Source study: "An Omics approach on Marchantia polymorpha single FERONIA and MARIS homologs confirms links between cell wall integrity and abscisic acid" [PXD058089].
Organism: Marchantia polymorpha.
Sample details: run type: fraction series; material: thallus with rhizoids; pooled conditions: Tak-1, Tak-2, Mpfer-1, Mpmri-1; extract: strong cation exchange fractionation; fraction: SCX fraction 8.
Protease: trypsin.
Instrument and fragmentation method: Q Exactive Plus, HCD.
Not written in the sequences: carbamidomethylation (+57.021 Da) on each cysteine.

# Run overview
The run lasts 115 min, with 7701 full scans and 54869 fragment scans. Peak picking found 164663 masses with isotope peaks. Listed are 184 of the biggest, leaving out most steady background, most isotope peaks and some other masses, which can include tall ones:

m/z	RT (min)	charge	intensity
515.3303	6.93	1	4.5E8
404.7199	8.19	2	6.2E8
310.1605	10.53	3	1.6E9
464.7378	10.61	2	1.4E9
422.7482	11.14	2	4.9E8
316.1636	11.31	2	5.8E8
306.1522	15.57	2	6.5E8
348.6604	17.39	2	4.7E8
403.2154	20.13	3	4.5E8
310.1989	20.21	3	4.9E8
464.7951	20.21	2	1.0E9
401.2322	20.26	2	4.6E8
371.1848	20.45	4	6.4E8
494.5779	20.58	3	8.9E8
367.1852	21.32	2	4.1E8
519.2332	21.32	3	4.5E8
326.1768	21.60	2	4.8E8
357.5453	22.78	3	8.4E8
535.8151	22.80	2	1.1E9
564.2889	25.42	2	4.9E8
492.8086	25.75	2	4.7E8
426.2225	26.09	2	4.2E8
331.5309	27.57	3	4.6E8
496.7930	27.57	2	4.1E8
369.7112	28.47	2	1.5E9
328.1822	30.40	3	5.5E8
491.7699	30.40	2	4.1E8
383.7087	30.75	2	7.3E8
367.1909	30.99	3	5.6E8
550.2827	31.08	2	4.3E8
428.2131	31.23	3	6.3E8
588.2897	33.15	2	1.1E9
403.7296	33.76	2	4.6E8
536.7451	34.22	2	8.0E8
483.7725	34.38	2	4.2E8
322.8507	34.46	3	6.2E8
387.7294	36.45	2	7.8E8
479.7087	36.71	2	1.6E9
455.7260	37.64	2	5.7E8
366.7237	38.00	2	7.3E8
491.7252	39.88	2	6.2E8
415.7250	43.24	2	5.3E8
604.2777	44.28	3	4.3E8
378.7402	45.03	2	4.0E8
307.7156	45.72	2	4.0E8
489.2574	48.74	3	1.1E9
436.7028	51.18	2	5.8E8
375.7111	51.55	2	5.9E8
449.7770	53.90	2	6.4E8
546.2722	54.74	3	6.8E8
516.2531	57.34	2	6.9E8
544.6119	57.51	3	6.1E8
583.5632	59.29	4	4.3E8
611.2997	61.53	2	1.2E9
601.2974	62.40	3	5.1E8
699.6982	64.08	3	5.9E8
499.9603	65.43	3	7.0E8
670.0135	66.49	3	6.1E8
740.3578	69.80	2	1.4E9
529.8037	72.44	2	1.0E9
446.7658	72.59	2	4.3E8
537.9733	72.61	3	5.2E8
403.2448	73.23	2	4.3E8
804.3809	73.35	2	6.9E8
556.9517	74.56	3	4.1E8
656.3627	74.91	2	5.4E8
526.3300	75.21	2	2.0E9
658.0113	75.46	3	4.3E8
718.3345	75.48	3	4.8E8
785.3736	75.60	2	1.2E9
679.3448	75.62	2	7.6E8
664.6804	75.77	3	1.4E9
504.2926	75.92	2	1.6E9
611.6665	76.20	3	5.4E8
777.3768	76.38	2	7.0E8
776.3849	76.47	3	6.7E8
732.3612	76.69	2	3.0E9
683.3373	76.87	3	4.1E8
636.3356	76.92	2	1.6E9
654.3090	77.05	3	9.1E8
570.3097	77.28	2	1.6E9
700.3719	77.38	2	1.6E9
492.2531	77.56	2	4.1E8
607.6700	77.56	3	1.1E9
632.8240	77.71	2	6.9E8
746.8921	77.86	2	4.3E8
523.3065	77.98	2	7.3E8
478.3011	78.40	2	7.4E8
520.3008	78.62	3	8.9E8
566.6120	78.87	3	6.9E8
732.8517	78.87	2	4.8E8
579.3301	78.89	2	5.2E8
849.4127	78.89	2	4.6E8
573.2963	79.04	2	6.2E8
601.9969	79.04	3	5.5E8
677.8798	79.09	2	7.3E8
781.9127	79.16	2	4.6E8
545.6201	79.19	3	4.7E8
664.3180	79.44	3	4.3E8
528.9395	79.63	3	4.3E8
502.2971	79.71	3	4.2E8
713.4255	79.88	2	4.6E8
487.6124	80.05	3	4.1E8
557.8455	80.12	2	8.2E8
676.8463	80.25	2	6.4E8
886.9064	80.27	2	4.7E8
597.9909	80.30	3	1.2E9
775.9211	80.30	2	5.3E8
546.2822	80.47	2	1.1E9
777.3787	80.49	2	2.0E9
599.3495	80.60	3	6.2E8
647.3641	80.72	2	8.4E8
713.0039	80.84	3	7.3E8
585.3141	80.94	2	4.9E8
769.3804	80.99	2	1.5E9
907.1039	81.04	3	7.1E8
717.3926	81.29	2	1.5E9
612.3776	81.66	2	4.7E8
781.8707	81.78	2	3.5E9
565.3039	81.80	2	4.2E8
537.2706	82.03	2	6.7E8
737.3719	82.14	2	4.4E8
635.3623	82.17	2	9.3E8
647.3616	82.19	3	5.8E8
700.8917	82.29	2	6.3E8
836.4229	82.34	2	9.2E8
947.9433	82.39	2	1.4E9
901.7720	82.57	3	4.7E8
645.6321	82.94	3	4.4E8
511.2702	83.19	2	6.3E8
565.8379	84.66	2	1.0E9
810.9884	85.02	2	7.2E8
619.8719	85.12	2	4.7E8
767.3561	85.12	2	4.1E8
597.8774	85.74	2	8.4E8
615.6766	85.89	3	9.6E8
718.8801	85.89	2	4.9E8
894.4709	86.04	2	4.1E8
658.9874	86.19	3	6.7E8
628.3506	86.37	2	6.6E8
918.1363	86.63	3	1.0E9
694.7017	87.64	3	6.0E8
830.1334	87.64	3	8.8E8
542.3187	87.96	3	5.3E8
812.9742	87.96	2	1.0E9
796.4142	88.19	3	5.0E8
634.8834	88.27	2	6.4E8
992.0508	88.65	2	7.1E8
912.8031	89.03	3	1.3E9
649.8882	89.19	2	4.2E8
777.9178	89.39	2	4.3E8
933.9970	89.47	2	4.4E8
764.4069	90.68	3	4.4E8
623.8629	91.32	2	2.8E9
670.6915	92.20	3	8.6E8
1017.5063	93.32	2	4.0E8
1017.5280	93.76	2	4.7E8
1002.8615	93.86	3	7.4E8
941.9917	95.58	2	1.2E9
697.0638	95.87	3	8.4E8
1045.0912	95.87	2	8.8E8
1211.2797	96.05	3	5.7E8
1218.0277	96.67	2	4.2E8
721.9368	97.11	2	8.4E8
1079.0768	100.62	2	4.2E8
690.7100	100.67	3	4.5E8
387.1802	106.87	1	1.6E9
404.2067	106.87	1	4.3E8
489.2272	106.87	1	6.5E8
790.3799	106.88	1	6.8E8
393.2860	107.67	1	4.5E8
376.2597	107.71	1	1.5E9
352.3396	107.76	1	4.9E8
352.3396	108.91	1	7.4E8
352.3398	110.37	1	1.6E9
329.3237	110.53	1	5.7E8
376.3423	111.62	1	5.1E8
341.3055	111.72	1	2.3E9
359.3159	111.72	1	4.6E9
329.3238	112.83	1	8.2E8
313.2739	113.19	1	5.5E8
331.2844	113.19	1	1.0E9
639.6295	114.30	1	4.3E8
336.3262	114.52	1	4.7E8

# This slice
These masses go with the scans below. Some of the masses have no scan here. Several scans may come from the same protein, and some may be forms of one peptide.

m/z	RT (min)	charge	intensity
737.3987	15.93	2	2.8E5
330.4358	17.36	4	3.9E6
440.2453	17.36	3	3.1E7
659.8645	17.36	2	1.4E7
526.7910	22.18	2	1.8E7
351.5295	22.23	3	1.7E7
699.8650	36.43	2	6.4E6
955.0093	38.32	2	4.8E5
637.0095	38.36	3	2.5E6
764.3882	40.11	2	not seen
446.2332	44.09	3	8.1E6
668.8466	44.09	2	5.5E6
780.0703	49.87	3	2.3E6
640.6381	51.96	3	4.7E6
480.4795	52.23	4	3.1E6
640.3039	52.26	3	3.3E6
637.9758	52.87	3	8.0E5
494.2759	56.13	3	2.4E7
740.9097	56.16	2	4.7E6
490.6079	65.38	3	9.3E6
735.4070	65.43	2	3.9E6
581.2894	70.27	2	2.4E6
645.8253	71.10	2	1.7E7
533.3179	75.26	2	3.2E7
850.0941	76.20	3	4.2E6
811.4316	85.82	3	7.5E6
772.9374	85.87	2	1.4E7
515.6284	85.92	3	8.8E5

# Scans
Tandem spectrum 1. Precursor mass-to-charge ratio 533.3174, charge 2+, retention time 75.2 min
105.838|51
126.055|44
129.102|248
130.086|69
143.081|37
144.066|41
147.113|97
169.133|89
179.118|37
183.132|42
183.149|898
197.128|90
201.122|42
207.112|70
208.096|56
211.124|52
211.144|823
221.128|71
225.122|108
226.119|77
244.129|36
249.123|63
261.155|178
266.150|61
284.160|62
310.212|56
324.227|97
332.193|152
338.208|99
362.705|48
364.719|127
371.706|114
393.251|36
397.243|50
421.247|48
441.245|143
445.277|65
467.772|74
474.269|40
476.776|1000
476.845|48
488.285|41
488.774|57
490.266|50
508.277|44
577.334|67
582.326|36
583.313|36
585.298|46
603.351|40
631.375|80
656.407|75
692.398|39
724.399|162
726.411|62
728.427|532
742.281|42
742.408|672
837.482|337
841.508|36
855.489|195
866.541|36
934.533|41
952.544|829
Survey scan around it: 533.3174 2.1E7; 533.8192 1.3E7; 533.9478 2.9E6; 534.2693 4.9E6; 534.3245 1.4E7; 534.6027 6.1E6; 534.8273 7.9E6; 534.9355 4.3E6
Likeliest peptide: LPLLPEEVR
How sure: low, 60%
Alternatives: something unlisted, low, 40%
Source protein: ArsA/GET3 Anion-transporting ATPase-like domain-containing protein (AXG93_4542s1390, A0A176W0L7), if the peptide is right
Ions assigned: 183.149: a2; 211.144: b2; 324.227: b3; 362.705: y6-H2O^2; 371.706: y6^2; 467.772: y8-H2O^2; 476.776: y8^2; 724.399: y6-H2O; 742.408: y6; 837.482: y7-H2O; 855.489: y7; 934.533: y8-H2O; 952.544: y8

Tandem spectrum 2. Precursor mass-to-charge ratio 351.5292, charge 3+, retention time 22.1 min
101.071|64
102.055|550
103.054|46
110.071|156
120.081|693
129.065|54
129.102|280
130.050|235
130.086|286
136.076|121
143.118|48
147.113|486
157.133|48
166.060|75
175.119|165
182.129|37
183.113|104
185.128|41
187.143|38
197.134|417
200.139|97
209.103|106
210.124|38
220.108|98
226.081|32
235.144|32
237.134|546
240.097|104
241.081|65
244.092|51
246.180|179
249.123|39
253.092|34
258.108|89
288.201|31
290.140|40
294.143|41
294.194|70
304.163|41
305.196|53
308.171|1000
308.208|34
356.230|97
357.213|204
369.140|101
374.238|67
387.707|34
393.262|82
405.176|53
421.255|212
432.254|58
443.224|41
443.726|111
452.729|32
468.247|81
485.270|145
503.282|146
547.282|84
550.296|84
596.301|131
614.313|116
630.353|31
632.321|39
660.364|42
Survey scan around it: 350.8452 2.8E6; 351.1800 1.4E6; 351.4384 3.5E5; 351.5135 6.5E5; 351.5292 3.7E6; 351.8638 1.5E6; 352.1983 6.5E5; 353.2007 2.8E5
Likeliest peptide: VHALEEQVK
How sure: high, 99%
Alternatives: none in contention
Source protein: Uncharacterized protein (AXG93_3256s1110, A0A176VM78)
Ions assigned: 101.071: imm. Q; 102.055: imm. E; 110.071: imm. H; 129.102: y1-H2O; 130.086: y1-NH3; 147.113: y1; 157.133: int AL-CO; 185.128: int AL; 209.103: int HA; 237.134: b2; 240.097: int EQ-H2O; 246.180: y2; 258.108: int EQ; 308.171: b3; 356.230: y3-H2O; 357.213: y3-NH3; 374.238: y3; 393.262: a4; 421.255: b4; 468.247: y8-H2O^2; 485.270: y4-H2O; 503.282: y4; 550.296: b5; 614.313: y5-H2O; 632.321: y5

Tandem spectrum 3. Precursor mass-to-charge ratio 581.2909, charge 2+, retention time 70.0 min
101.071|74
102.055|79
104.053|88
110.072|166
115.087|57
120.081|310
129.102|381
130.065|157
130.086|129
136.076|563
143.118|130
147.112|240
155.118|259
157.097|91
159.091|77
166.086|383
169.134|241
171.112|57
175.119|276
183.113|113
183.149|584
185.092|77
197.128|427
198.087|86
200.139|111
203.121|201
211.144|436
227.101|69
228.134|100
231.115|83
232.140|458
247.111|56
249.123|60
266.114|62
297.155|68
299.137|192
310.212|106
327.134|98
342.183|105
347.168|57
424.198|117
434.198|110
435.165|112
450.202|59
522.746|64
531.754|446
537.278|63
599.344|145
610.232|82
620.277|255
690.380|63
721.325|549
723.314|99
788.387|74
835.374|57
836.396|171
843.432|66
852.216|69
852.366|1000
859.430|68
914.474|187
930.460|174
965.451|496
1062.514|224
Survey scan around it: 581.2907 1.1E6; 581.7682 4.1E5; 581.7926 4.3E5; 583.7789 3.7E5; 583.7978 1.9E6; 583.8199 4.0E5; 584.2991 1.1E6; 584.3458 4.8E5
Likeliest peptide: VPIMTWSN[+0.9840]GR
How sure: high, 99%
Alternatives: none in contention
Source protein: Zeaxanthin epoxidase, chloroplastic (AXG93_2381s1240, A0A176VND1)
Ions assigned: 104.053: imm. M; 159.091: imm. W; 169.134: a2; 175.119: y1; 183.149: int PI-CO; 197.128: b2; 211.144: int PI; 232.140: y2; 310.212: b3; 342.183: int PIM; 347.168: y3; 434.198: y4; 522.746: y9-H2O^2; 531.754: y9^2; 620.277: y5; 721.325: y6; 852.366: y7; 965.451: y8

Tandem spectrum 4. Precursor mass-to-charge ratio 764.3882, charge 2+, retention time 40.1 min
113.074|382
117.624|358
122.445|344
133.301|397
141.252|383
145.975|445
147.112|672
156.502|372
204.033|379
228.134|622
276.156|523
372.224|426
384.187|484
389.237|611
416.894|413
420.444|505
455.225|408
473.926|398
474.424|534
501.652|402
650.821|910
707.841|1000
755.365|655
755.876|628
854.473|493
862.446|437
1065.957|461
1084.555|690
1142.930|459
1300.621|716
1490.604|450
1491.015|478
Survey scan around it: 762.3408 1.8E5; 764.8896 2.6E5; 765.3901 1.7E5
Likeliest peptide: LNSETESHVAALEK
How sure: high, 99%
Alternatives: none in contention
Source protein: Uncharacterized protein (AXG93_3256s1110, A0A176VM78)
Ions assigned: 147.112: y1; 228.134: b2; 276.156: y2; 389.237: y3; 650.821: y12^2; 707.841: y13^2; 755.876: p-NH3^2; 854.473: y8; 1084.555: y10; 1300.621: y12

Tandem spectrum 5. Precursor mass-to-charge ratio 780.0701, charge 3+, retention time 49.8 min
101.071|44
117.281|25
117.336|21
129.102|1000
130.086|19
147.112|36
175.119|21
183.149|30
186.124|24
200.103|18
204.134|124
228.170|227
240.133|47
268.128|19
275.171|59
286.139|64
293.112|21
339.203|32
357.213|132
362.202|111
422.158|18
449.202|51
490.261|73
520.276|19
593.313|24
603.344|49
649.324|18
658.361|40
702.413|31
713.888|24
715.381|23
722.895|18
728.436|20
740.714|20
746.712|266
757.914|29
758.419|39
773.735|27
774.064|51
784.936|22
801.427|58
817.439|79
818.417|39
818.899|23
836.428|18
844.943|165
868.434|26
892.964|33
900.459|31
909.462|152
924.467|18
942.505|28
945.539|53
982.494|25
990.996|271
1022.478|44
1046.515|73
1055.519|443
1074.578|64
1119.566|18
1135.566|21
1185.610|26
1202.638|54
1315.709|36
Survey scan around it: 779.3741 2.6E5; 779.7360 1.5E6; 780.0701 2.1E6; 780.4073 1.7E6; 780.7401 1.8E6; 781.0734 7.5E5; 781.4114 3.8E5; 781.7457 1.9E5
Likeliest peptide: VKEYESSAQLQEKDVIQSAGK at M+1
How sure: high, 99%
Alternatives: none in contention
Source protein: Uncharacterized protein (AXG93_3256s1110, A0A176VM78)
Ions assigned: 101.071: imm. Q; 129.102: y1-H2O; 130.086: y1-NH3; 147.112: y1; 186.124: y2-H2O; 200.103: int AQ; 204.134: y2; 228.170: b2; 275.171: y3; 293.112: int EY; 339.203: b3-H2O; 357.213: b3; 362.202: y4; 422.158: int EYE; 490.261: y5; 520.276: b4; 593.313: y11-NH3^2; 603.344: y6; 649.324: b5; 658.361: y12^2; 702.413: y7; 746.712: y20^3; 757.914: y14^2; 758.419: y14^2 iso1; 773.735: p-H2O^3; 774.064: p-NH3^3; 801.427: y15^2; 817.439: y8; 836.428: y16-NH3^2; 844.943: y16^2; 900.459: y17-H2O^2; 909.462: y17^2; 924.467: b16^2; 945.539: y9; 990.996: y18^2; 1022.478: b9; 1046.515: y19-H2O^2; 1055.519: y19^2; 1074.578: y10; 1119.566: y20^2; 1135.566: b10; 1185.610: y11-NH3; 1202.638: y11; 1315.709: y12

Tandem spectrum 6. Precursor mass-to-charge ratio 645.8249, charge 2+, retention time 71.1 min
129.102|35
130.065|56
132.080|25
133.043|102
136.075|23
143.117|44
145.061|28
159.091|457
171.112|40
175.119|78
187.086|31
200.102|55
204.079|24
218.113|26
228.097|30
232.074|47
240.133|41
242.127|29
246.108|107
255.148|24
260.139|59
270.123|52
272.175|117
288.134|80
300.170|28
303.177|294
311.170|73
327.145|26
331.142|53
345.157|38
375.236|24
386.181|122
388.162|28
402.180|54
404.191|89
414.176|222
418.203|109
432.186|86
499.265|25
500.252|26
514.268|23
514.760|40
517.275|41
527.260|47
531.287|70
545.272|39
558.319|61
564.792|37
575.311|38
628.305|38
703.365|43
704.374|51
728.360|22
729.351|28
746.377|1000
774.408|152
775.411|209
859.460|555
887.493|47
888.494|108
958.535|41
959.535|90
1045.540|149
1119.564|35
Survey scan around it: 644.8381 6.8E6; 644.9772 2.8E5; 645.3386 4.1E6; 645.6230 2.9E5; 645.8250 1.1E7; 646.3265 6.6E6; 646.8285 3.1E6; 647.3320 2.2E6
Likeliest peptide: SGTWITNIDGAR
How sure: high, 99%
Alternatives: none in contention
Source protein: Zeaxanthin epoxidase, chloroplastic (AXG93_2381s1240, A0A176VND1)
Ions assigned: 145.061: b2; 159.091: imm. W; 175.119: y1; 218.113: a3; 228.097: b3-H2O; 246.108: b3; 260.139: int TW-CO; 270.123: int TW-H2O; 272.175: int WI-CO; 288.134: int TW; 300.170: int WI; 303.177: y3; 327.145: int GTW-H2O; 345.157: int GTW; 404.191: a4; 414.176: b4-H2O; 418.203: y4; 432.186: b4; 514.760: y9-NH3^2; 517.275: a5; 527.260: b5-H2O; 531.287: y5; 545.272: b5; 564.792: y10-H2O^2; 628.305: b6-H2O; 728.360: y7-H2O; 729.351: y7-NH3; 746.377: y7; 859.460: y8; 1045.540: y9
Further peaks fit a co-eluting peptide: GLCAIAQAESLR/2 at m/z 644.84, with 171.112: b2; 331.142: b3; 375.236: y3; 402.180: b4; 575.311: y5; 774.408: y7; 887.493: y8; 958.535: y9

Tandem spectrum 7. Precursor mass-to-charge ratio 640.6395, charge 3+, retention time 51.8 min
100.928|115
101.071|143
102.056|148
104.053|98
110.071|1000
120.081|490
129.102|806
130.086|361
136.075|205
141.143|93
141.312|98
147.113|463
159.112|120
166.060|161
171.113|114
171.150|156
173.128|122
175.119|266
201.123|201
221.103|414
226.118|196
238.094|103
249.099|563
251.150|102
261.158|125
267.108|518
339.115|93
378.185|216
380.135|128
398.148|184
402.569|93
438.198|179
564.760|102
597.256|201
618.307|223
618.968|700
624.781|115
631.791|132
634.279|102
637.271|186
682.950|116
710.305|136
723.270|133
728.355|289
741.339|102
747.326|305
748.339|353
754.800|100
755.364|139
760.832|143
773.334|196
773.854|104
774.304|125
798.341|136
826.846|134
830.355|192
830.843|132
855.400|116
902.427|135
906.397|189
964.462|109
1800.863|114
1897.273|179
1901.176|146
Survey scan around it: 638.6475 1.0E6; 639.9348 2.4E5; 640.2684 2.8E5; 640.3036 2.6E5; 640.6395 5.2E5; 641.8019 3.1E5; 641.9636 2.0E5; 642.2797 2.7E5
Likeliest peptide: VRDLEDM[+15.9949]AAFHEDNLK at M+1
How sure: high, 99%
Alternatives: none in contention
Source protein: Uncharacterized protein (AXG93_3256s1110, A0A176VM78)
Ions assigned: 102.056: imm. E; 104.053: imm. M; 110.071: imm. H; 120.081: b2-NH3^2; 129.102: y1-H2O; 130.086: y1-NH3; 147.113: y1; 378.185: y6^2; 438.198: b7^2; 618.307: y5; 618.968: p-CH4SO^3; 728.355: b6; 755.364: y6; 773.334: b13^2; 830.355: b14^2; 902.427: y7

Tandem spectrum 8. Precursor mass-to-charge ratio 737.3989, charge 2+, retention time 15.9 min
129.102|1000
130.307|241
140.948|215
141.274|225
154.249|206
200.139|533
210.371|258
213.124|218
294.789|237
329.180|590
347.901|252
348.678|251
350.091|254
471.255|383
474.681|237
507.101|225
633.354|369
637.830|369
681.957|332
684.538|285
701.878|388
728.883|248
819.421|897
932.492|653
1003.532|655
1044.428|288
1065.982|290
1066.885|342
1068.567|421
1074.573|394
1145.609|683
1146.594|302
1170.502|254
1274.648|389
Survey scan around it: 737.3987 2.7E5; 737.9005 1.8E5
Likeliest peptide: AKEAAALADTQKEK
How sure: high, 99%
Alternatives: none in contention
Source protein: Uncharacterized protein (AXG93_3256s1110, A0A176VM78)
Ions assigned: 129.102: y1-H2O; 200.139: b2; 329.180: b3; 471.255: b5; 633.354: y5; 637.830: y12^2; 701.878: y13^2; 728.883: p-NH3^2; 819.421: y7; 932.492: y8; 1003.532: y9; 1074.573: y10; 1145.609: y11; 1274.648: y12

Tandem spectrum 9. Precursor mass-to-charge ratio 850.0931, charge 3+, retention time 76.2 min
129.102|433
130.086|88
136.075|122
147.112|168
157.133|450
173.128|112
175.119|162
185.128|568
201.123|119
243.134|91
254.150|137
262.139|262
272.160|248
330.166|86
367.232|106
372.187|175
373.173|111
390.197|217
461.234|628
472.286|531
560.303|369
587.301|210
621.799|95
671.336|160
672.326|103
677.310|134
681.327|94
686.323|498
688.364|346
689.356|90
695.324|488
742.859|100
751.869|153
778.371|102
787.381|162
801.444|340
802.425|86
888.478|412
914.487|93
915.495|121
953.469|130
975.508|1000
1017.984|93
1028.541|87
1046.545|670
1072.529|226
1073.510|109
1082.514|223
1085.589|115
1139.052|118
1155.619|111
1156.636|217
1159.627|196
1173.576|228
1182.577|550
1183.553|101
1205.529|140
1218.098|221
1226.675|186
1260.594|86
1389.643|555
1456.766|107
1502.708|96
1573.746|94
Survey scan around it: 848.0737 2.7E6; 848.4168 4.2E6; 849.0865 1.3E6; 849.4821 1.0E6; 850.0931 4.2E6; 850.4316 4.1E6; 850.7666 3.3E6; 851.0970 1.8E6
Likeliest peptide: IASLEESRGETSELASSLQVAQDK
How sure: high, 99%
Alternatives: none in contention
Source protein: Uncharacterized protein (AXG93_3256s1110, A0A176VM78)
Ions assigned: 129.102: y1-H2O; 130.086: y1-NH3; 147.112: y1; 157.133: a2; 173.128: int SL-CO; 185.128: b2; 201.123: int SL; 243.134: int LE; 254.150: b3-H2O; 262.139: y2; 272.160: b3; 330.166: int SLE; 367.232: b4-H2O; 372.187: y3-H2O; 373.173: y3-NH3; 390.197: y3; 461.234: y4; 560.303: y5; 621.799: b12-H2O^2; 671.336: y6-NH3; 686.323: b13-H2O^2; 688.364: y6; 695.324: b13^2; 742.859: b14-H2O^2; 751.869: b14^2; 778.371: b15-H2O^2; 787.381: b15^2; 801.444: y7; 888.478: y8; 953.469: y18^2; 975.508: y9; 1017.984: y19^2; 1028.541: y10-H2O; 1046.545: y10; 1072.529: b10; 1073.510: y20-H2O^2; 1082.514: y20^2; 1139.052: y21^2; 1159.627: y11; 1173.576: b11; 1182.577: y22^2; 1218.098: y23^2; 1260.594: b12; 1389.643: b13; 1502.708: b14; 1573.746: b15

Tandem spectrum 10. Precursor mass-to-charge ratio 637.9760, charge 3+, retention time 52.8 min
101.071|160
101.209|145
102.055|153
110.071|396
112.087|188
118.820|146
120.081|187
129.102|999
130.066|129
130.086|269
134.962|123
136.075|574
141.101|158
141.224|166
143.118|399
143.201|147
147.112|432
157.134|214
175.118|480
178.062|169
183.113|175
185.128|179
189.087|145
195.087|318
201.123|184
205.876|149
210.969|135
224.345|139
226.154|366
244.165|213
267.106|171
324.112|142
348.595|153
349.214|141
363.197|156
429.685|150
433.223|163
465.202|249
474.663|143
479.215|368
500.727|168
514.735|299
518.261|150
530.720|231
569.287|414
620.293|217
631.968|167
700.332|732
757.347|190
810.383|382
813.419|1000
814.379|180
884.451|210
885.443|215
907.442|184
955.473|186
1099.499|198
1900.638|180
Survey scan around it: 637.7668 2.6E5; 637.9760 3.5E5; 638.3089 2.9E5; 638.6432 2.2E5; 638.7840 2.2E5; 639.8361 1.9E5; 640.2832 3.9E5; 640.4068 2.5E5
Likeliest peptide: VAAVHGM[+15.9949]AGM[+15.9949]AAIMASTYK
How sure: fairly high, 90%
Alternatives: none in contention
Source protein: Zeaxanthin epoxidase, chloroplastic (AXG93_2381s1240, A0A176VND1)
Ions assigned: 110.071: imm. H; 129.102: y1-H2O; 130.086: y1-NH3; 136.075: imm. Y; 143.118: a2; 147.112: y1; 157.134: int AI-CO; 185.128: int AI; 189.087: int ST; 195.087: int HG; 479.215: b10^2; 514.735: b11^2; 569.287: y5; 631.968: p-H2O^3; 700.332: y6; 810.383: b9; 813.419: y7; 884.451: y8; 1099.499: b12

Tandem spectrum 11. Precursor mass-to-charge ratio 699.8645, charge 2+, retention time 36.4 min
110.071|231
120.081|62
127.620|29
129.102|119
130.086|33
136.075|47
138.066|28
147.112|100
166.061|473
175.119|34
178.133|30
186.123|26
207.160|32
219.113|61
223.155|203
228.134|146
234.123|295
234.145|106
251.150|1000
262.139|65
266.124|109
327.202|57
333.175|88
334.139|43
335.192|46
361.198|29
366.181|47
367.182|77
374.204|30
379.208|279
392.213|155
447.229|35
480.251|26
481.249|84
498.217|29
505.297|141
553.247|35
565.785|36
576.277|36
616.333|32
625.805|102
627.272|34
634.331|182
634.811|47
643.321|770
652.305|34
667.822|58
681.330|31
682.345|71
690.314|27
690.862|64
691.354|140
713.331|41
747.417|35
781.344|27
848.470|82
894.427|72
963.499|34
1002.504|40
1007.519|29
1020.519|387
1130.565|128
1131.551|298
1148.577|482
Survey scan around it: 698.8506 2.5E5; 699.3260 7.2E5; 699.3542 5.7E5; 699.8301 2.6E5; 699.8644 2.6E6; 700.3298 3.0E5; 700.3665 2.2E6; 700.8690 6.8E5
Likeliest peptide: IHQGDTIELGTSK
How sure: high, 99%
Alternatives: none in contention
Source protein: Zeaxanthin epoxidase, chloroplastic (AXG93_2381s1240, A0A176VND1)
Ions assigned: 110.071: imm. H; 129.102: y1-H2O; 130.086: y1-NH3; 147.112: y1; 223.155: a2; 234.145: y2; 251.150: b2; 266.124: int HQ; 335.192: y3; 361.198: b3-H2O; 374.204: y4-H2O; 379.208: b3; 392.213: y4; 505.297: y5; 565.785: y11-H2O^2; 616.333: y6-H2O; 634.811: y12-NH3^2; 643.321: y12^2; 652.305: b6; 690.862: p-H2O^2; 691.354: p-NH3^2; 747.417: y7; 848.470: y8; 894.427: b8; 963.499: y9; 1002.504: y10-H2O; 1007.519: b9; 1020.519: y10; 1130.565: y11-H2O; 1131.551: y11-NH3; 1148.577: y11

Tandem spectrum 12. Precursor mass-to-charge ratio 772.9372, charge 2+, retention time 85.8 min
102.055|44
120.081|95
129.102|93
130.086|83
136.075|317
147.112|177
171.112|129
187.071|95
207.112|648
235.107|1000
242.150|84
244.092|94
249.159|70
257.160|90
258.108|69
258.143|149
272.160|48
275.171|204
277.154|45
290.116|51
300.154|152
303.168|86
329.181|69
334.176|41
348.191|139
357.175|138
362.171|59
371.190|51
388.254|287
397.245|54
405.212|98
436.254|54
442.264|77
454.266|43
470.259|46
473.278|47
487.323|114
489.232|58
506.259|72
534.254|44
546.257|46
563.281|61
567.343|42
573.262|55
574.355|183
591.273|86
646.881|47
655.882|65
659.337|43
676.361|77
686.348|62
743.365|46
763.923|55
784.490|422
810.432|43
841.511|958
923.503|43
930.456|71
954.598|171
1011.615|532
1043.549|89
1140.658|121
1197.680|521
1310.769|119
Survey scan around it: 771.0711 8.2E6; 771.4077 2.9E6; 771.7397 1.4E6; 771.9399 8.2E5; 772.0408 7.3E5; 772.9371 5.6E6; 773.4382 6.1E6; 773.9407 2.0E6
Likeliest peptide: AYLGEGLGPLSVIQK
How sure: high, 99%
Alternatives: none in contention
Source protein: Zeaxanthin epoxidase, chloroplastic (AXG93_2381s1240, A0A176VND1)
Ions assigned: 102.055: imm. E; 129.102: y1-H2O; 130.086: y1-NH3; 136.075: imm. Y; 147.112: y1; 171.112: int LG; 187.071: int GE; 207.112: a2; 235.107: b2; 242.150: int IQ; 244.092: int GEG; 249.159: int YL-CO; 257.160: y2-H2O; 258.143: y2-NH3; 275.171: y2; 277.154: int YL; 300.154: int LGE; 334.176: int YLG; 348.191: b3; 357.175: int LGEG; 388.254: y3; 397.245: int PLSV; 405.212: b4; 487.323: y4; 506.259: a5; 534.254: b5; 563.281: a6; 573.262: b6-H2O; 574.355: y5; 591.273: b6; 646.881: y13-H2O^2; 655.882: y13^2; 686.348: b7-H2O; 743.365: b8-H2O; 763.923: p-H2O^2; 784.490: y7; 841.511: y8; 954.598: y9; 1011.615: y10; 1140.658: y11; 1197.680: y12; 1310.769: y13
Further peaks fit a co-eluting peptide: MSALVINDLDAGLGR/2 at m/z 772.91, with 290.116: b3; 473.278: y5; 930.456: y9; 1043.549: y10

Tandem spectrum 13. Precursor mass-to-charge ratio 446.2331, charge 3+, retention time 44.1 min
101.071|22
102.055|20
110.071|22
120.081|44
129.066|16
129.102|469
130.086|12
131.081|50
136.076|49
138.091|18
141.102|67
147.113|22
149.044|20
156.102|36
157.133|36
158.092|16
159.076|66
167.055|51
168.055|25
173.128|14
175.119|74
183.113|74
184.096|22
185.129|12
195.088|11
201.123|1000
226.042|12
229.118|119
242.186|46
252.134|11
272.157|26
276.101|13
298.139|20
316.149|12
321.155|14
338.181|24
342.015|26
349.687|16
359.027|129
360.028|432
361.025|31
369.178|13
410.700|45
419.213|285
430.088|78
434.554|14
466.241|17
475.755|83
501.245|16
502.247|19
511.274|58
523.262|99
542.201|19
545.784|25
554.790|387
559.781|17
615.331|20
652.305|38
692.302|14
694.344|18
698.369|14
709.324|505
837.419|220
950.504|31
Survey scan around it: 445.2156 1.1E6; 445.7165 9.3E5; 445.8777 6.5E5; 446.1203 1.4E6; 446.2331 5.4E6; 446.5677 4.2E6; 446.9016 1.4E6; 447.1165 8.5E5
Likeliest peptide: DLSAIKGEGQYR
How sure: high, 99%
Alternatives: none in contention
Source protein: Zeaxanthin epoxidase, chloroplastic (AXG93_2381s1240, A0A176VND1)
Ions assigned: 101.071: imm. Q; 102.055: imm. E; 131.081: int SA-CO; 136.076: imm. Y; 157.133: int AI-CO; 158.092: y1-NH3; 159.076: int SA; 175.119: y1; 185.129: int AI; 201.123: a2; 229.118: b2; 242.186: int IK; 272.157: int LSA; 298.139: b3-H2O; 316.149: b3; 321.155: y2-NH3; 338.181: y2; 369.178: b4-H2O; 410.700: y7-NH3^2; 419.213: y7^2; 466.241: y3; 475.755: y8^2; 511.274: y9^2; 523.262: y4; 545.784: y10-H2O^2; 554.790: y10^2; 652.305: y5; 692.302: y6-NH3; 709.324: y6; 837.419: y7; 950.504: y8

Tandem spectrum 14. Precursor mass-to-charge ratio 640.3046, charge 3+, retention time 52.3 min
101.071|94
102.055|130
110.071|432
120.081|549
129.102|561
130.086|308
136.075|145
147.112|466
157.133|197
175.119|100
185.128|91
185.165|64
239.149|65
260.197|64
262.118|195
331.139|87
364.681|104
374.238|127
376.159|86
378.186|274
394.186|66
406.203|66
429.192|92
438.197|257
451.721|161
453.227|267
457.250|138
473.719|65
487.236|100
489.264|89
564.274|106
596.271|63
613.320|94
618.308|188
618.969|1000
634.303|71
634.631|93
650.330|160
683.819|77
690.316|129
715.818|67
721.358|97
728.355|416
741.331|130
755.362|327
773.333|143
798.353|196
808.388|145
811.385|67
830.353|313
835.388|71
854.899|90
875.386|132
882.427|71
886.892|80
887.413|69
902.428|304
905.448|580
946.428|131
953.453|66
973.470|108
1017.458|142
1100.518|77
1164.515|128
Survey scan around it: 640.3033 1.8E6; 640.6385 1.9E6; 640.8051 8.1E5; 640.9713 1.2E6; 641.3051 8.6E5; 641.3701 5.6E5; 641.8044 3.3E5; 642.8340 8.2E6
Likeliest peptide: VRDLEDM[+15.9949]AAFHEDNLK
How sure: high, 99%
Alternatives: none in contention
Source protein: Uncharacterized protein (AXG93_3256s1110, A0A176VM78)
Ions assigned: 102.055: imm. E; 110.071: imm. H; 120.081: b2-NH3^2; 129.102: y1-H2O; 130.086: y1-NH3; 147.112: y1; 239.149: b2-NH3; 260.197: y2; 364.681: b6^2; 374.238: y3; 378.186: y6^2; 429.192: b7-H2O^2; 438.197: b7^2; 451.721: y7^2; 473.719: b8^2; 487.236: y8^2; 489.264: y4; 564.274: y10-CH4SO^2; 596.271: y10^2; 613.320: b5; 618.308: y5; 618.969: p-CH4SO^3; 634.303: p-H2O^3; 634.631: p-NH3^3; 715.818: b12^2; 728.355: b6; 755.362: y6; 773.333: b13^2; 811.385: b7-CH4SO; 830.353: b14^2; 875.386: b7; 882.427: b8-CH4SO; 886.892: b15^2; 902.428: y7; 946.428: b8; 973.470: y8; 1017.458: b9; 1164.515: b10

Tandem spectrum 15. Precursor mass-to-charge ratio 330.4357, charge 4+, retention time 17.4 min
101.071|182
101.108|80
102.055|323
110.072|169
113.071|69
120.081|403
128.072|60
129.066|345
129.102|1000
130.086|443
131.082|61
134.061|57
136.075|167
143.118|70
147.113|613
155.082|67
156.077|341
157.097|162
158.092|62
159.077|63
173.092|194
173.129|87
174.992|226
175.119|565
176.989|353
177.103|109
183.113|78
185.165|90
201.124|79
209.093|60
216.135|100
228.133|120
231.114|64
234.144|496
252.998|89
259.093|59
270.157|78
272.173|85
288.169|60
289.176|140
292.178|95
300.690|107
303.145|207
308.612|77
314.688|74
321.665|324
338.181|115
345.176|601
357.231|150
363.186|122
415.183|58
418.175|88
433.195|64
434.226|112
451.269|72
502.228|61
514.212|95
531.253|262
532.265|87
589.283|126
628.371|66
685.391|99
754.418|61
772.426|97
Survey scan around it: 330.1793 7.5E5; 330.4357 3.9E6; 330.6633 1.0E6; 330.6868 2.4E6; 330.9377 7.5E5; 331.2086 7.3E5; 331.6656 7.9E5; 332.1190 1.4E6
Likeliest peptide: KKEELLGSAESK
How sure: high, 99%
Alternatives: none in contention
Source protein: Uncharacterized protein (AXG93_3256s1110, A0A176VM78)
Ions assigned: 101.108: a1; 102.055: imm. E; 129.102: b2^2; 130.086: y1-NH3; 147.113: y1; 173.092: y3-H2O^2; 216.135: y2-H2O; 234.144: y2; 314.688: b5^2; 345.176: y3-H2O; 363.186: y3; 434.226: y4; 628.371: b5

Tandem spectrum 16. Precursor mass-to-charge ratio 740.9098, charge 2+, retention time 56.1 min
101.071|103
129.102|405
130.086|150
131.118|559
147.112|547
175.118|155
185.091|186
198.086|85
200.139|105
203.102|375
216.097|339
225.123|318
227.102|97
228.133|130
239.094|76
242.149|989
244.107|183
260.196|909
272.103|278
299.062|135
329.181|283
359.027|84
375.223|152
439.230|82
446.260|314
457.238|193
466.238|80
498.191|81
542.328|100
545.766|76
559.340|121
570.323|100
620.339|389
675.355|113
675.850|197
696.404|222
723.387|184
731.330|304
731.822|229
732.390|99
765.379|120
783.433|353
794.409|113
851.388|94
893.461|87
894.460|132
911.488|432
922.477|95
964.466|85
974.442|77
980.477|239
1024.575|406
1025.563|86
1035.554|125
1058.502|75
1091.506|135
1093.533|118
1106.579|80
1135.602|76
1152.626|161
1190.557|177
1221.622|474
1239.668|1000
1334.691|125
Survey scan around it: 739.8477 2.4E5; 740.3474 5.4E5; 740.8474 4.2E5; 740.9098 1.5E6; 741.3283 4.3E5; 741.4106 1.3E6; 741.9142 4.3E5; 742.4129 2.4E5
Likeliest peptide: LQSQIQSHIADLK
How sure: high, 99%
Alternatives: none in contention
Source protein: Uncharacterized protein (AXG93_3256s1110, A0A176VM78)
Ions assigned: 101.071: imm. Q; 129.102: y1-H2O; 130.086: y1-NH3; 147.112: y1; 198.086: int QS-H2O; 216.097: int QS; 225.123: b2-NH3; 242.149: b2; 260.196: y2; 329.181: b3; 375.223: y3; 439.230: b4-H2O; 446.260: y4; 457.238: b4; 466.238: int IQSH; 542.328: a5; 559.340: y5; 570.323: b5; 620.339: y11^2; 675.355: y12-H2O^2; 675.850: y12-NH3^2; 696.404: y6; 732.390: p-NH3^2; 783.433: y7; 894.460: y8-NH3; 911.488: y8; 922.477: b8; 1024.575: y9; 1035.554: b9; 1106.579: b10; 1135.602: y10-NH3; 1152.626: y10; 1221.622: b11; 1239.668: y11; 1334.691: b12

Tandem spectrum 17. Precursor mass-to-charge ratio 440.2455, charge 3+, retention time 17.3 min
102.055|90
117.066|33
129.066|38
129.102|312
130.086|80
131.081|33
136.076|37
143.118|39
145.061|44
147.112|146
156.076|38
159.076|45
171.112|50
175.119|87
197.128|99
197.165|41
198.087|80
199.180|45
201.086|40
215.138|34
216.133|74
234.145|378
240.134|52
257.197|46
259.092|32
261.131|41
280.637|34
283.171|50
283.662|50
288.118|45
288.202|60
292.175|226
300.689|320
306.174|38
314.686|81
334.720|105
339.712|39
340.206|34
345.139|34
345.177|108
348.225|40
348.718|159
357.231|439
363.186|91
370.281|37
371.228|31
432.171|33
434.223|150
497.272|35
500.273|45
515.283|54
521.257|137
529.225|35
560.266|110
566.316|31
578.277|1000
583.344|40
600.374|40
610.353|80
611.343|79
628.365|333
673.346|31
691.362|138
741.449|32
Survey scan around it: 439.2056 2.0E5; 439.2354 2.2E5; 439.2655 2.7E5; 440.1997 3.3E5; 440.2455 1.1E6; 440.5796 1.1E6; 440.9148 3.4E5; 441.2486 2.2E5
The same neutral mass as scan 15, at another charge and at about the same time. Shared peaks include scan 15's b2^2, b5, b5^2, y1, y2, y3 and y4.
Likeliest peptide: KKEELLGSAESK
How sure: high, 99%
Alternatives: none in contention
Source protein: Uncharacterized protein (AXG93_3256s1110, A0A176VM78)
Ions assigned: 102.055: imm. E; 117.066: int GS-CO; 129.102: b2^2; 130.086: y1-NH3; 131.081: int SA-CO; 143.118: int LG-CO; 145.061: int GS; 147.112: y1; 159.076: int SA; 171.112: int LG; 201.086: int AE; 216.133: y2-H2O; 234.145: y2; 257.197: b2; 259.092: int EE; 261.131: y5^2; 280.637: y6-H2O^2; 288.118: int SAE; 306.174: b5-NH3^2; 314.686: b5^2; 345.139: int GSAE; 345.177: y3-H2O; 363.186: y3; 371.228: b6^2; 434.223: y4; 497.272: b4-H2O; 500.273: int KEEL; 515.283: b4; 521.257: y5; 560.266: y6-H2O; 578.277: y6; 600.374: a5; 610.353: b5-H2O; 611.343: b5-NH3; 628.365: b5; 673.346: y7-H2O; 691.362: y7; 741.449: b6

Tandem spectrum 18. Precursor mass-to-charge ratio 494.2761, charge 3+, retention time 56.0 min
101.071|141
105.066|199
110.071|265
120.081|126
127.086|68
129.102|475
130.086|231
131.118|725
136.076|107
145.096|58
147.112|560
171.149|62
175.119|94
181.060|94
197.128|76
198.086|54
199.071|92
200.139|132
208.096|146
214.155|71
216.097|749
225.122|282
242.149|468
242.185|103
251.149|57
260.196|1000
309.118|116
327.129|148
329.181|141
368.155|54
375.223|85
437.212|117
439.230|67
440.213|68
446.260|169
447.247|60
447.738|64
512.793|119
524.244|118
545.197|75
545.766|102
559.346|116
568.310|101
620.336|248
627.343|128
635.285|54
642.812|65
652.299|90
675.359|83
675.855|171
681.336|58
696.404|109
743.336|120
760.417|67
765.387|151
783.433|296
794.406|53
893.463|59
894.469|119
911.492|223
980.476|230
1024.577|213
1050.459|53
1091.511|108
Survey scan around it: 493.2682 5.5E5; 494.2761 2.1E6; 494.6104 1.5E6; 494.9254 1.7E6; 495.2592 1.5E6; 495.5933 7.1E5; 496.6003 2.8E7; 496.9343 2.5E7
Same neutral mass as scan 16, in a different charge state and at about the same time. The peaks in common include scan 16's y3, y4, y5, y6, y7, y8, y9 and y11^2.
Likeliest peptide: LQSQIQSHIADLK
How sure: high, 99%
Alternatives: none in contention
Source protein: Uncharacterized protein (AXG93_3256s1110, A0A176VM78)
Ions assigned: 101.071: imm. Q; 110.071: imm. H; 129.102: y1-H2O; 130.086: y1-NH3; 147.112: y1; 198.086: int QS-H2O; 214.155: a2; 216.097: int QS; 225.122: b2-NH3; 242.149: b2; 242.185: y2-H2O; 251.149: int HI; 260.196: y2; 329.181: b3; 375.223: y3; 437.212: int HIAD; 439.230: b4-H2O; 440.213: b4-NH3; 446.260: y4; 447.247: y8-H2O^2; 447.738: y8-NH3^2; 512.793: y9^2; 559.346: y5; 568.310: y10-NH3^2; 620.336: y11^2; 675.359: y12-H2O^2; 675.855: y12-NH3^2; 696.404: y6; 783.433: y7; 894.469: y8-NH3; 911.492: y8; 1024.577: y9

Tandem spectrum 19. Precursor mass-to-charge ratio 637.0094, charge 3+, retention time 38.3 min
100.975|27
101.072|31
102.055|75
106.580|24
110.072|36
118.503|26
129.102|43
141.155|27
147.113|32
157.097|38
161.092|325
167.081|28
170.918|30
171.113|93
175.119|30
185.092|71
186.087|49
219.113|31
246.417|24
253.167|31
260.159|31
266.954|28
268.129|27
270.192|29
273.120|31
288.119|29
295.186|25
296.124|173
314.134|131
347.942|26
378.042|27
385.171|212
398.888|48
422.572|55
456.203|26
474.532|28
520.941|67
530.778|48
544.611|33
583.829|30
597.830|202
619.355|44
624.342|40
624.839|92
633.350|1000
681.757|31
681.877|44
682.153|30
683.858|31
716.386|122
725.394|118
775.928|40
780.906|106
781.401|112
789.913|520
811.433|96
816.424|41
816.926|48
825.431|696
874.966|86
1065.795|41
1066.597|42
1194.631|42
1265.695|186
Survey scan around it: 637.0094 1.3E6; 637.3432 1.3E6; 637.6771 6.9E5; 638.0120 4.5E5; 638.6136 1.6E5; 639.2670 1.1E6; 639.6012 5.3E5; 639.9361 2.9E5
Likeliest peptide: LRKPVQESGQAAPSEAVAA
How sure: fairly high, 90%
Alternatives: none in contention
Source protein: Zeaxanthin epoxidase, chloroplastic (AXG93_2381s1240, A0A176VND1)
Ions assigned: 101.072: imm. Q; 102.055: imm. E; 157.097: int PS-CO; 161.092: y2; 167.081: int PS-H2O; 171.113: int AV; 185.092: int PS; 186.087: int GQ; 253.167: b2-NH3; 260.159: y3; 270.192: b2; 273.120: int SGQ; 288.119: int SEA; 296.124: int PSE-H2O; 314.134: int PSE; 385.171: int APSE; 597.830: b11^2; 624.342: b12-H2O^2; 624.839: b12-NH3^2; 633.350: b12^2; 681.877: b13^2; 716.386: b14-H2O^2; 725.394: b14^2; 780.906: b15-H2O^2; 781.401: b15-NH3^2; 789.913: b15^2; 816.424: b16-H2O^2; 816.926: b16-NH3^2; 825.431: b16^2; 874.966: b17^2; 1265.695: b12

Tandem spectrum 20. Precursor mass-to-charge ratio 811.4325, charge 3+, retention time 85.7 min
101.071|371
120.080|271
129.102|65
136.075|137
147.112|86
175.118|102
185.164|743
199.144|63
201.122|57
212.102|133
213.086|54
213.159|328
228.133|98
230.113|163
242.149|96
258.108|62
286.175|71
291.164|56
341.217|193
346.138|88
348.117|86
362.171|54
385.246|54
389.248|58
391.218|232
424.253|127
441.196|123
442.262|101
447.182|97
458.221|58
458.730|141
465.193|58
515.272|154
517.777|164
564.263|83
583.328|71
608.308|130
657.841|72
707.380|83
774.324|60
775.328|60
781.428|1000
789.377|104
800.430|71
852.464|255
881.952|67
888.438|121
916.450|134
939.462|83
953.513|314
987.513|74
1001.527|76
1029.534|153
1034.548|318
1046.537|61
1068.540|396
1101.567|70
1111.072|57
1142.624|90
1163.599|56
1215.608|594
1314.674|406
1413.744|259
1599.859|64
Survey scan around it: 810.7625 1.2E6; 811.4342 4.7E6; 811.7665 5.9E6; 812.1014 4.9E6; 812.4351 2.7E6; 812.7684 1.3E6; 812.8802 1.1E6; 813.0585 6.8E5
Likeliest peptide: LVQTLDYSVVVFDTAPTGHTLR
How sure: high, 99%
Alternatives: none in contention
Source protein: ArsA/GET3 Anion-transporting ATPase-like domain-containing protein (AXG93_4542s1390, A0A176W0L7)
Ions assigned: 101.071: imm. Q; 120.080: imm. F; 136.075: imm. Y; 175.118: y1; 185.164: a2; 199.144: int VV; 212.102: int QT-H2O; 213.159: b2; 228.133: int VQ; 230.113: int QT; 286.175: int SVV; 341.217: b3; 362.171: int VFD; 385.246: int SVVV; 389.248: y3; 391.218: y7^2; 424.253: b4-H2O; 442.262: b4; 458.221: int QTLD; 465.193: int DYSV; 583.328: y5; 608.308: y11^2; 657.841: y12^2; 707.380: y13^2; 781.428: y7; 800.430: y15^2; 852.464: y8; 881.952: y16^2; 939.462: y17^2; 953.513: y9; 1001.527: b9-H2O; 1046.537: y19^2; 1068.540: y10; 1215.608: y11; 1314.674: y12; 1413.744: y13

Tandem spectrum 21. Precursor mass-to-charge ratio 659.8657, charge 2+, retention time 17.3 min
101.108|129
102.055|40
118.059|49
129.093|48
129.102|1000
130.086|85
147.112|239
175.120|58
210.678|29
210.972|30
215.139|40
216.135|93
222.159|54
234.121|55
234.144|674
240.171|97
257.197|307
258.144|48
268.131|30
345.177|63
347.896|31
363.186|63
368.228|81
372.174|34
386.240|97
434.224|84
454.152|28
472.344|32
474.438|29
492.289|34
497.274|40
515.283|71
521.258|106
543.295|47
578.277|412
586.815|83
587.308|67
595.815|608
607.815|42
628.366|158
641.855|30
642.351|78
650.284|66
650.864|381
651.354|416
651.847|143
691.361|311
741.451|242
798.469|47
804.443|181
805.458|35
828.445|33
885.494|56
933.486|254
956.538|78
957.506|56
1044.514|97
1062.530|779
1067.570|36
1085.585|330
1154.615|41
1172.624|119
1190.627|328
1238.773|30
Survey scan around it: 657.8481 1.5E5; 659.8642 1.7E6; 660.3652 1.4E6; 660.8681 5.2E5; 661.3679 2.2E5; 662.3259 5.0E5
Same neutral mass as scan 17, at another charge and at about the same time. The peaks in common include that scan's b6, y1, y2, y3, y4, y5, y6 and y7.
Likeliest peptide: KKEELLGSAESK
How sure: high, 99%
Alternatives: none in contention
Source protein: Uncharacterized protein (AXG93_3256s1110, A0A176VM78)
Ions assigned: 101.108: a1; 102.055: imm. E; 129.102: y1-H2O; 130.086: y1-NH3; 147.112: y1; 216.135: y2-H2O; 234.144: y2; 240.171: b2-NH3; 257.197: b2; 258.144: int KE; 345.177: y3-H2O; 363.186: y3; 368.228: b3-H2O; 372.174: int EEL; 386.240: b3; 434.224: y4; 497.274: b4-H2O; 515.283: b4; 521.258: y5; 543.295: b10^2; 578.277: y6; 586.815: b11^2; 587.308: y11-NH3^2; 595.815: y11^2; 628.366: b5; 650.864: p-H2O^2; 651.354: p-NH3^2; 691.361: y7; 741.451: b6; 798.469: b7; 804.443: y8; 885.494: b8; 933.486: y9; 956.538: b9; 1044.514: y10-H2O; 1062.530: y10; 1067.570: b10-H2O; 1085.585: b10; 1154.615: b11-H2O; 1172.624: b11; 1190.627: y11

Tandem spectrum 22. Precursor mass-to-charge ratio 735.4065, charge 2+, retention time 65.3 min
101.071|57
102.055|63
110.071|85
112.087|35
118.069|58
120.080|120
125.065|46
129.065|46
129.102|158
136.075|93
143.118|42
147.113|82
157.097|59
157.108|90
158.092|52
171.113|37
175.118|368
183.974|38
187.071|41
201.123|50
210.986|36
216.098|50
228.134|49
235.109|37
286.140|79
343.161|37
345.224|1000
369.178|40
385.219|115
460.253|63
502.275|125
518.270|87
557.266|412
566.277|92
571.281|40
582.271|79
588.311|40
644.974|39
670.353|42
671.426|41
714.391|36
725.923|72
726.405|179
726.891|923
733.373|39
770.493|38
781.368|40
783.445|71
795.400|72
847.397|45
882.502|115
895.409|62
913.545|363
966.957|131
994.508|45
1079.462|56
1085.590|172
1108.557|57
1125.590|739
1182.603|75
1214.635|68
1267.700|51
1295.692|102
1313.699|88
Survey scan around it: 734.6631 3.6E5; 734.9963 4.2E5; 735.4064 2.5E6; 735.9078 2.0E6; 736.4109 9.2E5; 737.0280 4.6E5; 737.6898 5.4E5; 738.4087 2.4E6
Likeliest peptide: RVEGDLLVGADGIR
How sure: high, 99%
Alternatives: none in contention
Source protein: Zeaxanthin epoxidase, chloroplastic (AXG93_2381s1240, A0A176VND1)
Ions assigned: 101.071: int GA-CO; 102.055: imm. E; 112.087: imm. R-NH3; 129.065: int GA; 129.102: int VG-CO; 143.118: int GI-CO; 157.097: int VG; 157.108: y1-H2O; 158.092: y1-NH3; 171.113: int GI; 175.118: y1; 187.071: int EG; 228.134: int VGA; 286.140: int VEG; 343.161: int VGAD; 345.224: y3; 385.219: b3; 460.253: y4; 557.266: b5; 571.281: y6-NH3; 588.311: y6; 670.353: b6; 726.405: p-H2O^2; 726.891: p-NH3^2; 882.502: b8; 913.545: y9; 1085.590: y11; 1108.557: b11-NH3; 1125.590: b11; 1182.603: b12; 1214.635: y12; 1267.700: a13; 1295.692: b13; 1313.699: y13

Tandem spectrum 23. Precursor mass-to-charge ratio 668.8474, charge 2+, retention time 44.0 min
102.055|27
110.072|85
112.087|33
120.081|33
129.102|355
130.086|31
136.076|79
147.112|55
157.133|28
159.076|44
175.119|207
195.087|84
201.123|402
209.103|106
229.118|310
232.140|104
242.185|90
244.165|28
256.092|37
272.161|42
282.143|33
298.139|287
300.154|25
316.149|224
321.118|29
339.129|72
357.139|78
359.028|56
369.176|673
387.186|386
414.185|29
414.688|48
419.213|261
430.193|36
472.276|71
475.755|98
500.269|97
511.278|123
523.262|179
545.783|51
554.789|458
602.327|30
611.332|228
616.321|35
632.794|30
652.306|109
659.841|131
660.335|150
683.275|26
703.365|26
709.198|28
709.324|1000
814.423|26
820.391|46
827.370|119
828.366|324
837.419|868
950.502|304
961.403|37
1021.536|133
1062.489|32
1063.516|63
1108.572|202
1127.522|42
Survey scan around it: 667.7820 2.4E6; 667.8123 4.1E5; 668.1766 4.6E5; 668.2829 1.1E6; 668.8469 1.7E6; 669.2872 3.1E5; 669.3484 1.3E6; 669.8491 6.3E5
The same neutral mass as scan 13, at another charge and at about the same time. Shared peaks include that scan's y5, y6, y7, y7^2, y8, y8^2, y9^2 and y10^2.
Likeliest peptide: DLSAIKGEGQYR
How sure: high, 99%
Alternatives: none in contention
Source protein: Zeaxanthin epoxidase, chloroplastic (AXG93_2381s1240, A0A176VND1)
Ions assigned: 102.055: imm. E; 112.087: imm. R-NH3; 136.076: imm. Y; 159.076: int SA; 175.119: y1; 201.123: a2; 229.118: b2; 242.185: int IK; 272.161: int LSA; 298.139: b3-H2O; 316.149: b3; 369.176: b4-H2O; 387.186: b4; 419.213: y7^2; 472.276: a5; 475.755: y8^2; 500.269: b5; 511.278: y9^2; 523.262: y4; 545.783: y10-H2O^2; 554.789: y10^2; 602.327: y11-H2O^2; 611.332: y11^2; 652.306: y5; 659.841: p-H2O^2; 660.335: p-NH3^2; 709.324: y6; 814.423: b8; 820.391: y7-NH3; 837.419: y7; 950.502: y8; 1021.536: y9; 1108.572: y10

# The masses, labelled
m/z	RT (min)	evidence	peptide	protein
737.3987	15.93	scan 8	AKEAAALADTQKEK	Uncharacterized protein (A0A176VM78)
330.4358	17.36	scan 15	KKEELLGSAESK	Uncharacterized protein (A0A176VM78)
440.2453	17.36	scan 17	KKEELLGSAESK	Uncharacterized protein (A0A176VM78)
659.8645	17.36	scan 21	KKEELLGSAESK	Uncharacterized protein (A0A176VM78)
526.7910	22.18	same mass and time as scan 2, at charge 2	VHALEEQVK	Uncharacterized protein (A0A176VM78)
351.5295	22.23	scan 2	VHALEEQVK	Uncharacterized protein (A0A176VM78)
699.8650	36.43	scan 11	IHQGDTIELGTSK	Zeaxanthin epoxidase, chloroplastic (A0A176VND1)
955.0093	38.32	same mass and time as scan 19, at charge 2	LRKPVQESGQAAPSEAVAA	Zeaxanthin epoxidase, chloroplastic (A0A176VND1)
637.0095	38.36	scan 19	LRKPVQESGQAAPSEAVAA	Zeaxanthin epoxidase, chloroplastic (A0A176VND1)
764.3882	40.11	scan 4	LNSETESHVAALEK	Uncharacterized protein (A0A176VM78)
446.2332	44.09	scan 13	DLSAIKGEGQYR	Zeaxanthin epoxidase, chloroplastic (A0A176VND1)
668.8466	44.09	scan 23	DLSAIKGEGQYR	Zeaxanthin epoxidase, chloroplastic (A0A176VND1)
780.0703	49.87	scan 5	VKEYESSAQLQEKDVIQSAGK at M+1	Uncharacterized protein (A0A176VM78)
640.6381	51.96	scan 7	VRDLEDM[+15.9949]AAFHEDNLK at M+1	Uncharacterized protein (A0A176VM78)
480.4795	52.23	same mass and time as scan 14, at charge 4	VRDLEDM[+15.9949]AAFHEDNLK	Uncharacterized protein (A0A176VM78)
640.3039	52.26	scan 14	VRDLEDM[+15.9949]AAFHEDNLK	Uncharacterized protein (A0A176VM78)
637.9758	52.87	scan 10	VAAVHGM[+15.9949]AGM[+15.9949]AAIMASTYK	Zeaxanthin epoxidase, chloroplastic (A0A176VND1)
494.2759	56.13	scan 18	LQSQIQSHIADLK	Uncharacterized protein (A0A176VM78)
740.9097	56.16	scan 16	LQSQIQSHIADLK	Uncharacterized protein (A0A176VM78)
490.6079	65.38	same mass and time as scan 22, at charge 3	RVEGDLLVGADGIR	Zeaxanthin epoxidase, chloroplastic (A0A176VND1)
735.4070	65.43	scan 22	RVEGDLLVGADGIR	Zeaxanthin epoxidase, chloroplastic (A0A176VND1)
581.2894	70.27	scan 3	VPIMTWSN[+0.9840]GR	Zeaxanthin epoxidase, chloroplastic (A0A176VND1)
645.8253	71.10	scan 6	SGTWITNIDGAR	Zeaxanthin epoxidase, chloroplastic (A0A176VND1)
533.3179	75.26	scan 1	LPLLPEEVR (uncertain)	ArsA/GET3 Anion-transporting ATPase-like domain-containing protein (A0A176W0L7), if the peptide is right
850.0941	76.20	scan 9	IASLEESRGETSELASSLQVAQDK	Uncharacterized protein (A0A176VM78)
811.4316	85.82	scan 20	LVQTLDYSVVVFDTAPTGHTLR	ArsA/GET3 Anion-transporting ATPase-like domain-containing protein (A0A176W0L7)
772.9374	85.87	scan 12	AYLGEGLGPLSVIQK	Zeaxanthin epoxidase, chloroplastic (A0A176VND1)
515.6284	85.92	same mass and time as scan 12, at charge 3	AYLGEGLGPLSVIQK	Zeaxanthin epoxidase, chloroplastic (A0A176VND1)

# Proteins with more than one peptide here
- Scans 2, 4, 5, 7, 8, 9, 14, 15, 16, 17, 18 and 21: 8 peptides of Uncharacterized protein (AXG93_3256s1110, A0A176VM78). These scans cover residues 273-281, 427-440, 515-528, 561-585, 670-693, 708-723 and 778-798 of its 1312 residues.
- Scans 3, 6, 10, 11, 12, 13, 19, 22 and 23: 8 peptides of Zeaxanthin epoxidase, chloroplastic (AXG93_2381s1240, A0A176VND1). These scans cover residues 151-162, 272-285, 397-406, 467-500, 647-658, 669-681 and 689-707 of its 707 residues.